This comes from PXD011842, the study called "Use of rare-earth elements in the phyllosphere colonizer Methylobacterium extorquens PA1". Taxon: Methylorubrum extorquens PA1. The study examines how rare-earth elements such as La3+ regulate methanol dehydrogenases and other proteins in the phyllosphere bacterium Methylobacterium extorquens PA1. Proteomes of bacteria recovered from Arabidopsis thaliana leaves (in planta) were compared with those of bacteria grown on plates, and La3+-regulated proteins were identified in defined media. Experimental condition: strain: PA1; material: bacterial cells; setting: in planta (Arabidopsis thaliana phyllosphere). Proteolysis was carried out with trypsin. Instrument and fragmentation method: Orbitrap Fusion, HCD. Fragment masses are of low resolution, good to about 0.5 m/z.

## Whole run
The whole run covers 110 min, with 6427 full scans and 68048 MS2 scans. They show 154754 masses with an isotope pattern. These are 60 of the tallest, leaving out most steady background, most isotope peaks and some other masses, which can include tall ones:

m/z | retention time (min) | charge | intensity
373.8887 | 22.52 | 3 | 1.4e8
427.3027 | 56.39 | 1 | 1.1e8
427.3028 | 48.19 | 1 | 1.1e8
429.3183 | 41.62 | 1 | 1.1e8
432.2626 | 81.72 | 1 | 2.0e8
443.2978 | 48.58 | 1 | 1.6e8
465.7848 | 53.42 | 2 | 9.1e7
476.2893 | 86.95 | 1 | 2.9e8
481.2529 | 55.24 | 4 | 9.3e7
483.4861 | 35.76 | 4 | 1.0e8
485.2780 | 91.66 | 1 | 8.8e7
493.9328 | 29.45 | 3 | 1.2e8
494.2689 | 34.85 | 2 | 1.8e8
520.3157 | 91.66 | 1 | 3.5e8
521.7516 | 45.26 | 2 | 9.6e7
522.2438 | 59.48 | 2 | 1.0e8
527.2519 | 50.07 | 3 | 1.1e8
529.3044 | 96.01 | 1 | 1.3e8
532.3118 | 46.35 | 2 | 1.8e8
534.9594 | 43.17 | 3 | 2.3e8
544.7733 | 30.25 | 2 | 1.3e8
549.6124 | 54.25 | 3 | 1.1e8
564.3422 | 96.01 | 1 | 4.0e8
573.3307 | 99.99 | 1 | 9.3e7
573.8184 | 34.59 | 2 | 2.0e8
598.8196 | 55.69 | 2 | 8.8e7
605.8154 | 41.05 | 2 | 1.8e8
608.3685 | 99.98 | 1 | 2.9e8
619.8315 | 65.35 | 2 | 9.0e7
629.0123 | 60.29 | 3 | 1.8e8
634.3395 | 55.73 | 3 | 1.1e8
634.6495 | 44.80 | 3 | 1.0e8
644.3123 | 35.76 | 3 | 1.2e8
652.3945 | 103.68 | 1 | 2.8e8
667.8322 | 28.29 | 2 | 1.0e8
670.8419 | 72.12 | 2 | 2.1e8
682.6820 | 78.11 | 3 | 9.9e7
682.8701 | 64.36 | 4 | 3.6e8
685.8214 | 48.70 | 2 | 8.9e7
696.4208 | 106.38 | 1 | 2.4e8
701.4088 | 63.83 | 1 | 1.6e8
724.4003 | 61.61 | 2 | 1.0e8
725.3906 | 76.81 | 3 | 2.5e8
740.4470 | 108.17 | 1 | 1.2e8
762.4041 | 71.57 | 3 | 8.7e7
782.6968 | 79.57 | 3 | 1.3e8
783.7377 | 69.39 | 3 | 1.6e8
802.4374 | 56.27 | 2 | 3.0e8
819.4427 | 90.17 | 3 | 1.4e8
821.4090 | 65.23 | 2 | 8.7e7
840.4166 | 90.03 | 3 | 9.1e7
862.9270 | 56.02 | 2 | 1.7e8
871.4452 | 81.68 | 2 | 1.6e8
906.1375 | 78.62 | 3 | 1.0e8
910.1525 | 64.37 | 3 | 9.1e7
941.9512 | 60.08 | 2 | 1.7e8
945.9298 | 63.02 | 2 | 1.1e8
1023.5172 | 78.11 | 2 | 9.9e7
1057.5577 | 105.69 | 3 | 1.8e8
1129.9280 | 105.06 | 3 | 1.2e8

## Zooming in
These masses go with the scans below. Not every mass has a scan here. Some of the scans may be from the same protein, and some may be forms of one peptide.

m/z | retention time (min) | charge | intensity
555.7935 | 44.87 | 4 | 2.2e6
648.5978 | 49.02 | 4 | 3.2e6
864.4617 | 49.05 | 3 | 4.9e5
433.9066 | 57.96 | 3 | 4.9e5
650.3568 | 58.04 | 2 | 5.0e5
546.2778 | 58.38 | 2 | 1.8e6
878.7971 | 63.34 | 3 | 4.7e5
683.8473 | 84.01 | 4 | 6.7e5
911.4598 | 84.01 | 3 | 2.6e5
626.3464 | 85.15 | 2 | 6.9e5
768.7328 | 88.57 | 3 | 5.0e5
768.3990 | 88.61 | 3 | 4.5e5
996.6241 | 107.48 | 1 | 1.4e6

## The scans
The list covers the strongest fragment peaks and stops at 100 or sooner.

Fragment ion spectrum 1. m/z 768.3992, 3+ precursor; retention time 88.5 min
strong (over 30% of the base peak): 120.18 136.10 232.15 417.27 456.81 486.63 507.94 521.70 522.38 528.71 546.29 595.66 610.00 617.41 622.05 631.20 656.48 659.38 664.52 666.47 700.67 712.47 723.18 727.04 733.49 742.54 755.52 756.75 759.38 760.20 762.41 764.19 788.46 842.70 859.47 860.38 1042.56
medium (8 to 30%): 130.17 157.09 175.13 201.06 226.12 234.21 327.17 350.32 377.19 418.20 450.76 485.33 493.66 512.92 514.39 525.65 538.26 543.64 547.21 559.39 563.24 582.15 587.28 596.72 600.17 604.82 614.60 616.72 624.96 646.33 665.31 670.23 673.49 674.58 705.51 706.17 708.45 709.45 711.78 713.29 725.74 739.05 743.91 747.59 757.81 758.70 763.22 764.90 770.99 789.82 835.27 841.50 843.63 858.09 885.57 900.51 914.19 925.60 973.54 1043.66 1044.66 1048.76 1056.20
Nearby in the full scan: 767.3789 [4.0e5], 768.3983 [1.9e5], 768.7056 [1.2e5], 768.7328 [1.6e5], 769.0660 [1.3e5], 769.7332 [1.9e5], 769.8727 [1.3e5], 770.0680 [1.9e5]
Peak assignments: 120.18 -> immonium F | 136.10 -> immonium Y | 175.13 -> y1 | 232.15 -> y2 | 417.27 -> y4 | 450.76 -> b8(2+) | 546.29 -> y5 | 559.39 -> a5 | 587.28 -> b5 | 595.66 -> b11(2+) | 631.20 -> b12(2+) or y12(2+) | 659.38 -> y6 | 666.47 -> b13(2+) | 723.18 -> b14(2+) | 762.41 -> p-18(3+) | 788.46 -> y7 | 841.50 -> y8-18 | 859.47 -> y8 | 860.38 -> y8+i | 900.51 -> b8 | 1042.56 -> b10 | 1056.20 -> b21-18(2+)
Proposed peptides:
  VRPYASPEAAFAALAELEGQGR (confidence 99%)
Protein: Putative aliphatic sulfonates-binding protein (KEC54_18435, A0AAX3WEK9, Methylorubrum extorquens)

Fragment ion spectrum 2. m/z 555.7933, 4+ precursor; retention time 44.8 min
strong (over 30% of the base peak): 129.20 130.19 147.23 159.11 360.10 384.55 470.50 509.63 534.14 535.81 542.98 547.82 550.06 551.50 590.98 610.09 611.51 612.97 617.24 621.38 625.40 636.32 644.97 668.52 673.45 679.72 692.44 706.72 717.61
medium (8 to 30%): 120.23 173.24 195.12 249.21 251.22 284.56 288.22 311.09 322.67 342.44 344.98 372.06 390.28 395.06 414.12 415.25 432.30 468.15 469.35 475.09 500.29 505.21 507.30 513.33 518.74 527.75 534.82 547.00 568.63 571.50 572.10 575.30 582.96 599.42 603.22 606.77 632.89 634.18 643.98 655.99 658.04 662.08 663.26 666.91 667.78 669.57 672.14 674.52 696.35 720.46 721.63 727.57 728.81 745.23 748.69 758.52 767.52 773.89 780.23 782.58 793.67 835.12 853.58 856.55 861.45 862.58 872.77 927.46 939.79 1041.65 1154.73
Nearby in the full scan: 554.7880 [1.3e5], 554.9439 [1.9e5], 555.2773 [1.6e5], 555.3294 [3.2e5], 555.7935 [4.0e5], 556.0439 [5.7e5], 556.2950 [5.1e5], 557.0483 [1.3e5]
Peak assignments: 120.23 -> immonium F | 129.20 -> y1-18 | 147.23 -> y1 | 159.11 -> a2 | 360.10 -> y4 | 384.55 -> y8(2+) | 470.50 -> y10(2+) | 551.50 -> p-18(4+) | 590.98 -> y12(2+) | 617.24 -> y18(3+) | 621.38 -> b18(3+) | 636.32 -> y19(3+) | 644.97 -> b19(3+) | 668.52 -> b20(3+) | 692.44 -> b21(3+) or b7-17 | 696.35 -> y7 | 727.57 -> b14(2+) | 767.52 -> y8 | 856.55 -> y17(2+) | 927.46 -> b9
Proposed peptides:
  DAQGHLSAFLLKGDAQAHAAAK (confidence 99%)
Protein: Putative aliphatic sulfonates-binding protein (KEC54_18435, A0AAX3WEK9, Methylorubrum extorquens)

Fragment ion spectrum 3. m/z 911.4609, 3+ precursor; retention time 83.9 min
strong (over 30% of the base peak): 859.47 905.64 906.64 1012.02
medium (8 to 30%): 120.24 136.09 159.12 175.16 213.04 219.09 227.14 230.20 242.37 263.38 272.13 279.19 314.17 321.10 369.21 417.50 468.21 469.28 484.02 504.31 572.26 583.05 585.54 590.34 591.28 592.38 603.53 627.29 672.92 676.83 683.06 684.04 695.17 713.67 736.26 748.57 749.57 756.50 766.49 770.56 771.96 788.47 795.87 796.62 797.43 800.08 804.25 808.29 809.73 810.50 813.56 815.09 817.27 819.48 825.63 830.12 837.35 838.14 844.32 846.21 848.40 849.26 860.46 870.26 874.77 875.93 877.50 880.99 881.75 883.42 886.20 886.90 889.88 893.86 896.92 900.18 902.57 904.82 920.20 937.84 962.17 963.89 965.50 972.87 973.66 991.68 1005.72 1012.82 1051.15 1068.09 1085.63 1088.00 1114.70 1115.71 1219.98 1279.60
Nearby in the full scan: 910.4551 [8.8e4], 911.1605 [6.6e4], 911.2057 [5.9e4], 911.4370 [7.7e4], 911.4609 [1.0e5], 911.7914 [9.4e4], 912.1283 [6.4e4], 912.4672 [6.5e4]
Relative to scan 1, the neutral mass is about 429.19 Da heavier. Shared peaks include scan 1's y1, y7 and y8. Moved by the same mass, divided by the ion's charge: scan 1's b13(2+) to 880.99 (b17(2+) here).
Peak assignments: 120.24 -> immonium F | 136.09 -> immonium Y | 159.12 -> a2 | 175.16 -> y1 | 736.26 -> b14(2+) | 788.47 -> y7 | 859.47 -> y8 | 860.46 -> y8+i | 880.99 -> b17(2+) | 905.64 -> p-18(3+) | 1114.70 -> y11 | 1279.60 -> b25(2+)
Proposed peptides:
  GEDKVRPYASPEAAFAALAELEGQGR (confidence 90%)
Protein: Putative aliphatic sulfonates-binding protein (KEC54_18435, A0AAX3WEK9, Methylorubrum extorquens)

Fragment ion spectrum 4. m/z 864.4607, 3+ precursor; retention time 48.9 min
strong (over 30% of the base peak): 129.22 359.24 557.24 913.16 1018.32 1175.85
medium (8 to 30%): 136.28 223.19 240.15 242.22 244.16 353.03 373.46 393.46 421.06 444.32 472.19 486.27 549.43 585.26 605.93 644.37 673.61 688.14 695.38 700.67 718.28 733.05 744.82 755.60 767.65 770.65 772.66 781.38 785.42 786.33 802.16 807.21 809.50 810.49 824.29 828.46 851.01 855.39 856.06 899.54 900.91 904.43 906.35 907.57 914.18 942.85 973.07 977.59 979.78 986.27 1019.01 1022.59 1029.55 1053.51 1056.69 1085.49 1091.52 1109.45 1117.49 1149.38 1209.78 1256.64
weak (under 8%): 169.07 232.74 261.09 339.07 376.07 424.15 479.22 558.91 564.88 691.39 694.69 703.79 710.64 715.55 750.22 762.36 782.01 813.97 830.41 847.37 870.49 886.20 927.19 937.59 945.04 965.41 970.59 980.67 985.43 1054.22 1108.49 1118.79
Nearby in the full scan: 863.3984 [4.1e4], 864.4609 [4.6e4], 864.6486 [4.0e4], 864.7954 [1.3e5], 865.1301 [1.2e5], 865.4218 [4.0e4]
Peak assignments: 242.22 -> b2 | 359.24 -> y3 | 393.46 -> y7(2+) | 486.27 -> b4 | 557.24 -> b5 | 772.66 -> y15(2+) | 785.42 -> y7 | 786.33 -> y7+i | 847.37 -> b8-17 | 913.16 -> y18(2+) | 970.59 -> y9 | 977.59 -> b9 | 1018.32 -> y20(2+) | 1053.51 -> y21(2+) or y10-18 | 1175.85 -> y23(2+)
Proposed peptides:
  LKDEAPLPLAAQDSATGKPITDPSR (confidence 90%)
Protein: Putative aliphatic sulfonates-binding protein (KEC54_18435, A0AAX3WEK9, Methylorubrum extorquens)

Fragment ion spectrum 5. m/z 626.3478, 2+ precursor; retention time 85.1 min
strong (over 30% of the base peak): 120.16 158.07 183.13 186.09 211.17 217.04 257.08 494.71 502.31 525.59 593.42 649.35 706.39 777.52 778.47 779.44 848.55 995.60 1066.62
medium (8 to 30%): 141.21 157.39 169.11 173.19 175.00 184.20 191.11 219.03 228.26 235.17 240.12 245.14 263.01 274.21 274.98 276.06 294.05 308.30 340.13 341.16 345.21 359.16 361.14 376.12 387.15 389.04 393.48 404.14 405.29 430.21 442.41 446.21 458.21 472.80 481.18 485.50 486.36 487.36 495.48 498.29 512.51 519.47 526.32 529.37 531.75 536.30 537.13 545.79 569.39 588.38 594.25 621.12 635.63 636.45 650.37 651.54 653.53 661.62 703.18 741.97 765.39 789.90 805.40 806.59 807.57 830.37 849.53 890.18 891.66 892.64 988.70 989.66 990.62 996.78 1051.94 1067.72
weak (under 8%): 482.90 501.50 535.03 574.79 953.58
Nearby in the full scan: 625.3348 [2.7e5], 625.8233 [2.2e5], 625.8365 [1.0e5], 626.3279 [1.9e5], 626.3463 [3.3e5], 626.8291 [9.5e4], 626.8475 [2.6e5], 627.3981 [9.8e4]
Peak assignments: 120.16 -> immonium F | 158.07 -> a2 | 169.11 -> b2-17 | 175.00 -> y1 | 186.09 -> b2 | 240.12 -> b3-17 | 257.08 -> b3 | 276.06 -> y2 | 387.15 -> b4-17 | 404.14 -> b4 | 458.21 -> b5-17 | 498.29 -> y9(2+) | 536.30 -> y4 | 569.39 -> y11(2+) | 593.42 -> y5 | 594.25 -> y5+i | 706.39 -> y6 | 777.52 -> y7 | 848.55 -> y8 | 849.53 -> y8+i | 995.60 -> y9 | 996.78 -> y9+i | 1066.62 -> y10 | 1067.72 -> y10+i
Proposed peptides:
  NAAFAALGFLTR (confidence 99%)
Protein: DUF1186 domain-containing protein (KEC54_09360, A0AAX3WJG3, Methylorubrum extorquens)

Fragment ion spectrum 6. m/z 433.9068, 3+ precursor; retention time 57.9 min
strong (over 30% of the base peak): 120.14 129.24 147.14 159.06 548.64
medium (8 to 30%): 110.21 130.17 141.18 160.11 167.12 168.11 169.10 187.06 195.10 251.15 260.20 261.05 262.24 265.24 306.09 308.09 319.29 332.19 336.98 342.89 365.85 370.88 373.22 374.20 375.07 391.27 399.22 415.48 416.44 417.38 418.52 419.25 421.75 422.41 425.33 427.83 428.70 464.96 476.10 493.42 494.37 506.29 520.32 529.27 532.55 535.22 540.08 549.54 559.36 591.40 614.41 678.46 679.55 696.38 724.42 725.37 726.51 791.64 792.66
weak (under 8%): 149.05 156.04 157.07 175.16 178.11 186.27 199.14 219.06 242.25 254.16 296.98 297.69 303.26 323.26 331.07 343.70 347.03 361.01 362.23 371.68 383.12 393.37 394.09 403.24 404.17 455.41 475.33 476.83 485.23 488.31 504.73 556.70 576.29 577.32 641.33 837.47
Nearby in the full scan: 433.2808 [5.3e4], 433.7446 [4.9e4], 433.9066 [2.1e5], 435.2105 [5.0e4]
Peak assignments: 110.21 -> immonium H | 120.14 -> immonium F | 129.24 -> y1-18 | 147.14 -> y1 | 159.06 -> a2 | 169.10 -> b2-18 | 187.06 -> b2 | 260.20 -> y2 | 373.22 -> y3 | 464.96 -> y8(2+) | 493.42 -> y9(2+) | 520.32 -> y4 | 591.40 -> y5 | 678.46 -> y6
Proposed peptides:
  DAQGHLSAFLLK (confidence 99%)
Protein: Putative aliphatic sulfonates-binding protein (KEC54_18435, A0AAX3WEK9, Methylorubrum extorquens)

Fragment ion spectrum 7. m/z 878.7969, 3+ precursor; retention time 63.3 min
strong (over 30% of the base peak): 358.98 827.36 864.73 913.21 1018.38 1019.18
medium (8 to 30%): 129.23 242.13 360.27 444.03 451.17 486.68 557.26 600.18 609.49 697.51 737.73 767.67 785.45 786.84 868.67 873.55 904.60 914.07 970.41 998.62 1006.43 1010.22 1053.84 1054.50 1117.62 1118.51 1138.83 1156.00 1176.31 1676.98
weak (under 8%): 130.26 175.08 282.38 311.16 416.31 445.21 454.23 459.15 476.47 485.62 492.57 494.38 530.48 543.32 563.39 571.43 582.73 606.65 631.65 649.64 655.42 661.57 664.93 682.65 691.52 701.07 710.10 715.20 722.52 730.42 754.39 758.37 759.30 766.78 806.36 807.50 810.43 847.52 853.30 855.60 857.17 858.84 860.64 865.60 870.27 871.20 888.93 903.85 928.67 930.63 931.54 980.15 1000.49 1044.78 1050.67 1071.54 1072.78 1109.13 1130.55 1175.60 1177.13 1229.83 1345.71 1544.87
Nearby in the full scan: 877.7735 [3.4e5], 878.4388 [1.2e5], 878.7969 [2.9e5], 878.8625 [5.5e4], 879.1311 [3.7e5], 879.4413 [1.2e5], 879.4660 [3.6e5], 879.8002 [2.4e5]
Peak assignments: 175.08 -> y1 | 358.98 -> y3 | 454.23 -> b8(2+) | 557.26 -> y5-18 | 600.18 -> b5 | 737.73 -> b14-18(2+) | 785.45 -> y7 | 810.43 -> b7 | 864.73 -> y17(2+) | 913.21 -> y8 or y18(2+) | 970.41 -> y9 | 1018.38 -> y20(2+) | 1053.84 -> y21(2+) | 1054.50 -> y10-17 | 1071.54 -> y10 | 1118.51 -> y22(2+) | 1138.83 -> b22(2+) | 1175.60 -> y23(2+)
Proposed peptides:
  (carb)-LKDEAPLPLAAQDSATGKPITDPSR (confidence 45%)
  none of these (confidence 55%)
Protein: Putative aliphatic sulfonates-binding protein (KEC54_18435, A0AAX3WEK9, Methylorubrum extorquens), if the peptide is right

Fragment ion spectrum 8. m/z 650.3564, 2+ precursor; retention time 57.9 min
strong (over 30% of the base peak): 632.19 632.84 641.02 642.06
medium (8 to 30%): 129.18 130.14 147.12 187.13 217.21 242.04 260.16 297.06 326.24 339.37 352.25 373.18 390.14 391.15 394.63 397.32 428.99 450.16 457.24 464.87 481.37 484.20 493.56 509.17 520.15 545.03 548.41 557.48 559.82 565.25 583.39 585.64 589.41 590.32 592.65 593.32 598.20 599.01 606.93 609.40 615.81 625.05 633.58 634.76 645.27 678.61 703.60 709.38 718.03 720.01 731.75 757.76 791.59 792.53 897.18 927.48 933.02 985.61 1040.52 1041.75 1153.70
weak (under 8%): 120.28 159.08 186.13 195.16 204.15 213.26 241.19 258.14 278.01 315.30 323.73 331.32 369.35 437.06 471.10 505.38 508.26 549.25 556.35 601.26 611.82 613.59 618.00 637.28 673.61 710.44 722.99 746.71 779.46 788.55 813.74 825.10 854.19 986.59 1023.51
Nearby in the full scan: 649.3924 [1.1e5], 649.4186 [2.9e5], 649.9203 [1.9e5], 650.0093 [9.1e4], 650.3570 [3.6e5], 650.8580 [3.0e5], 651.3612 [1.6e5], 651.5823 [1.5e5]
The same neutral mass as scan 6, at another charge and at about the same time. The peaks in common include scan 6's b2, y1, y2, y3 and y9(2+).
Peak assignments: 129.18 -> y1-18 | 147.12 -> y1 | 159.08 -> a2 | 187.13 -> b2 | 260.16 -> y2 | 297.06 -> b3-18 | 315.30 -> b3 | 373.18 -> y3 | 493.56 -> y9(2+) | 509.17 -> b5 | 557.48 -> y10(2+) | 641.02 -> p-18(2+) | 709.38 -> b7 | 710.44 -> b7+i | 791.59 -> y7 | 927.48 -> b9 | 985.61 -> y9 | 986.59 -> y9+i | 1023.51 -> b10-17 | 1040.52 -> b10 | 1153.70 -> b11
Proposed peptides:
  DAQGHLSAFLLK (confidence 99%)
Protein: Putative aliphatic sulfonates-binding protein (KEC54_18435, A0AAX3WEK9, Methylorubrum extorquens)

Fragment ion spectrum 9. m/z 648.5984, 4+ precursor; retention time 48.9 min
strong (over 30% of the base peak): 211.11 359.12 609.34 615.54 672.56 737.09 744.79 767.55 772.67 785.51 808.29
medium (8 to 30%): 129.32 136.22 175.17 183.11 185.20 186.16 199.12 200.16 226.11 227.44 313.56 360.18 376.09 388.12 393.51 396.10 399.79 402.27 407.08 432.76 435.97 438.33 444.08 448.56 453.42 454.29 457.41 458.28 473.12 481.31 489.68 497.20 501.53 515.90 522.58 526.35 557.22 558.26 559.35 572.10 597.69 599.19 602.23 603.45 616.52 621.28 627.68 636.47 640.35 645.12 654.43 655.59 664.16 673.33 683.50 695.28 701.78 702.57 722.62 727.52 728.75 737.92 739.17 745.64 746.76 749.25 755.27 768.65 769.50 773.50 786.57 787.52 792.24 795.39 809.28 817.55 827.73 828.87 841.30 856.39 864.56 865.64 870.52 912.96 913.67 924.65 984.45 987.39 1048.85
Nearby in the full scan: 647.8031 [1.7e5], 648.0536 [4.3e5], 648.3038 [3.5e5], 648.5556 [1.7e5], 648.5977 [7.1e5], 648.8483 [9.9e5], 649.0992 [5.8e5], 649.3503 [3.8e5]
The same neutral mass as scan 4, in a different charge state and at about the same time. Shared peaks include that scan's y3, y7, y15(2+) and y18(2+).
Peak assignments: 175.17 -> y1 | 359.12 -> y3 | 360.18 -> y3+i | 609.34 -> y18(3+) | 615.54 -> y12(2+) | 654.43 -> b6 | 737.09 -> y14(2+) | 767.55 -> b7 | 768.65 -> b7+i | 772.67 -> y15(2+) | 785.51 -> y7 | 786.57 -> y7+i | 808.29 -> y16(2+) | 864.56 -> b8 or y17(2+) | 912.96 -> y18(2+) | 913.67 -> y8
Proposed peptides:
  LKDEAPLPLAAQDSATGKPITDPSR (confidence 99%)
Protein: Putative aliphatic sulfonates-binding protein (KEC54_18435, A0AAX3WEK9, Methylorubrum extorquens)

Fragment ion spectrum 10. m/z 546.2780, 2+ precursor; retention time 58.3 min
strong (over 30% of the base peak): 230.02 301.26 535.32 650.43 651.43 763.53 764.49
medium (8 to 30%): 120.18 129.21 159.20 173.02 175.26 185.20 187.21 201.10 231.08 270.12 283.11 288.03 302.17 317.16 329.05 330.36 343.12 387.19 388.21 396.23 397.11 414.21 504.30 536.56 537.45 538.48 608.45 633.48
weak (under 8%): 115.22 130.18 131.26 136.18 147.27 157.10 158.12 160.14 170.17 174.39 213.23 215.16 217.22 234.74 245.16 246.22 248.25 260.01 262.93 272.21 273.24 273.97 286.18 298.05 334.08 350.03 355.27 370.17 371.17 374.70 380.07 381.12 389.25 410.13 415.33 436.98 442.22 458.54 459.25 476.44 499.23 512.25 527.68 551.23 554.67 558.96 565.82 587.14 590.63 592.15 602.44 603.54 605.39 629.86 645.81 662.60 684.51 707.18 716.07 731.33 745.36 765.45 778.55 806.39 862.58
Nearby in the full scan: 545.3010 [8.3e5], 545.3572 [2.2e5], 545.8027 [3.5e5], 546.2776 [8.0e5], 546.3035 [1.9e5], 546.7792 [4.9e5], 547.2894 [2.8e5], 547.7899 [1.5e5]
Peak assignments: 120.18 -> immonium F | 175.26 -> y1 | 230.02 -> b3 | 317.16 -> y3 | 329.05 -> b4 | 388.21 -> y4 | 442.22 -> b5 | 535.32 -> y5 | 537.45 -> p-18(2+) | 650.43 -> y6 | 651.43 -> y6+i | 745.36 -> y7-18 | 763.53 -> y7 | 862.58 -> y8
Proposed peptides:
  GGDVLDFAAAR (confidence 99%)
Protein: Putative aliphatic sulfonates-binding protein (KEC54_18435, A0AAX3WEK9, Methylorubrum extorquens)

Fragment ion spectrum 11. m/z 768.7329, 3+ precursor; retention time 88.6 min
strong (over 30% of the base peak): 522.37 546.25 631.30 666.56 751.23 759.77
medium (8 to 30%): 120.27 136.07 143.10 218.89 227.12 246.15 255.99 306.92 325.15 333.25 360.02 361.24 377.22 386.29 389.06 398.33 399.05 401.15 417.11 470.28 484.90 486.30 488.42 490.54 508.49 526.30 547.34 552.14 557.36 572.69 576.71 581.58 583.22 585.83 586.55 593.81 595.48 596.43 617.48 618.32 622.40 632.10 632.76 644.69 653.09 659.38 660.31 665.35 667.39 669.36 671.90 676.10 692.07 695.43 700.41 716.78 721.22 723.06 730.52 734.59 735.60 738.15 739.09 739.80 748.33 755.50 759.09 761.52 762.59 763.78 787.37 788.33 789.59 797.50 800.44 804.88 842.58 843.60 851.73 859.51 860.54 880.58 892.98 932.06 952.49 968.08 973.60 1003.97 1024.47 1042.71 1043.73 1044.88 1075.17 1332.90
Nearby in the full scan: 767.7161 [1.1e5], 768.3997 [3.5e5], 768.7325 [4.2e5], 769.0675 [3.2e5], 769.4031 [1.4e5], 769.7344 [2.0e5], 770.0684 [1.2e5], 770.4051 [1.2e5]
Peak assignments: 120.27 -> immonium F | 136.07 -> immonium Y | 325.15 -> a3 | 360.02 -> y3 | 417.11 -> y4 | 486.30 -> b9(2+) | 546.25 -> y5 | 595.48 -> b11(2+) | 631.30 -> y12(2+) or b12(2+) | 659.38 -> y6 | 666.56 -> b13(2+) | 723.06 -> b14(2+) | 762.59 -> p-18(3+) | 788.33 -> y7 | 859.51 -> y8 | 860.54 -> y8+i | 1024.47 -> y20(2+) or b10-18
Proposed peptides:
  VRPYASPEAAFAALAELEGQGR selected as M+1 (confidence 98%)
Protein: Putative aliphatic sulfonates-binding protein (KEC54_18435, A0AAX3WEK9, Methylorubrum extorquens)

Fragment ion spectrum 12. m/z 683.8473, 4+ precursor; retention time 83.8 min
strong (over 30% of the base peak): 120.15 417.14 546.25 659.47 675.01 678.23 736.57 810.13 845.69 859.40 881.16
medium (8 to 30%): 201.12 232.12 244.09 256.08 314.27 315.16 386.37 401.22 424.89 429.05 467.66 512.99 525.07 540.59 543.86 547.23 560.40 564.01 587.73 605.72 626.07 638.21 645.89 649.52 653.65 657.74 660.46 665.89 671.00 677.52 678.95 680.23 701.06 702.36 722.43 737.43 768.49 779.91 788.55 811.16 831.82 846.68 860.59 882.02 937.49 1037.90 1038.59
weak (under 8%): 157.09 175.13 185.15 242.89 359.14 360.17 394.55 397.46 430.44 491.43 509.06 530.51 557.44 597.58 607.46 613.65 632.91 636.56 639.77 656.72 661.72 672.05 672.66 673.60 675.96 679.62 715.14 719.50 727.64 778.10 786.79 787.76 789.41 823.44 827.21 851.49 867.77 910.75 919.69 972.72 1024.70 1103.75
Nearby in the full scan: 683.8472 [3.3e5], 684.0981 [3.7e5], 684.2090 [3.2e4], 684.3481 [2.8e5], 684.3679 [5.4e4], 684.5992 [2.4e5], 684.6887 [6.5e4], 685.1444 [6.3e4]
The same neutral mass as scan 3, in a different charge state and at about the same time. Shared peaks include that scan's b14(2+), b17(2+), y1 and y8.
Peak assignments: 120.15 -> immonium F | 157.09 -> y1-18 | 175.13 -> y1 | 232.12 -> y2 | 417.14 -> y4 | 540.59 -> b15(3+) | 546.25 -> y5 | 547.23 -> y5+i | 659.47 -> y6 | 660.46 -> y6+i | 701.06 -> b13(2+) | 702.36 -> y14(2+) | 736.57 -> b14(2+) | 810.13 -> b15(2+) | 845.69 -> b16(2+) | 859.40 -> y8 | 860.59 -> y8+i | 881.16 -> b17(2+) | 937.49 -> b18(2+) | 1024.70 -> y20(2+)
Proposed peptides:
  GEDKVRPYASPEAAFAALAELEGQGR (confidence 99%)
Protein: Putative aliphatic sulfonates-binding protein (KEC54_18435, A0AAX3WEK9, Methylorubrum extorquens)

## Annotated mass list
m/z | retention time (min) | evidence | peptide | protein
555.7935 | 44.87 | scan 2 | DAQGHLSAFLLKGDAQAHAAAK | Putative aliphatic sulfonates-binding protein (A0AAX3WEK9)
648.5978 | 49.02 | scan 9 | LKDEAPLPLAAQDSATGKPITDPSR | Putative aliphatic sulfonates-binding protein (A0AAX3WEK9)
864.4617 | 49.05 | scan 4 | LKDEAPLPLAAQDSATGKPITDPSR | Putative aliphatic sulfonates-binding protein (A0AAX3WEK9)
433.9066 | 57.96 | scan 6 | DAQGHLSAFLLK | Putative aliphatic sulfonates-binding protein (A0AAX3WEK9)
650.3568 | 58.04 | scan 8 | DAQGHLSAFLLK | Putative aliphatic sulfonates-binding protein (A0AAX3WEK9)
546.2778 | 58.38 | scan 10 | GGDVLDFAAAR | Putative aliphatic sulfonates-binding protein (A0AAX3WEK9)
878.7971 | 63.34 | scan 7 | (carb)-LKDEAPLPLAAQDSATGKPITDPSR (only a guess) | Putative aliphatic sulfonates-binding protein (A0AAX3WEK9), if the peptide is right
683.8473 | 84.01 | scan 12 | GEDKVRPYASPEAAFAALAELEGQGR | Putative aliphatic sulfonates-binding protein (A0AAX3WEK9)
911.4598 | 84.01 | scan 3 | GEDKVRPYASPEAAFAALAELEGQGR | Putative aliphatic sulfonates-binding protein (A0AAX3WEK9)
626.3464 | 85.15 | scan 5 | NAAFAALGFLTR | DUF1186 domain-containing protein (A0AAX3WJG3)
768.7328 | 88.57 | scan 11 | VRPYASPEAAFAALAELEGQGR selected as M+1 | Putative aliphatic sulfonates-binding protein (A0AAX3WEK9)
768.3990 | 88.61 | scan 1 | VRPYASPEAAFAALAELEGQGR | Putative aliphatic sulfonates-binding protein (A0AAX3WEK9)
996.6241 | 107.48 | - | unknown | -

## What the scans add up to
- Scans 1, 2, 3, 4, 6, 8, 9, 10, 11 and 12: 6 peptides of Putative aliphatic sulfonates-binding protein (KEC54_18435, A0AAX3WEK9, Methylorubrum extorquens). These scans cover residues 356-380, 388-413 and 439-471 of its 480 residues. Scan 7 may belong here too.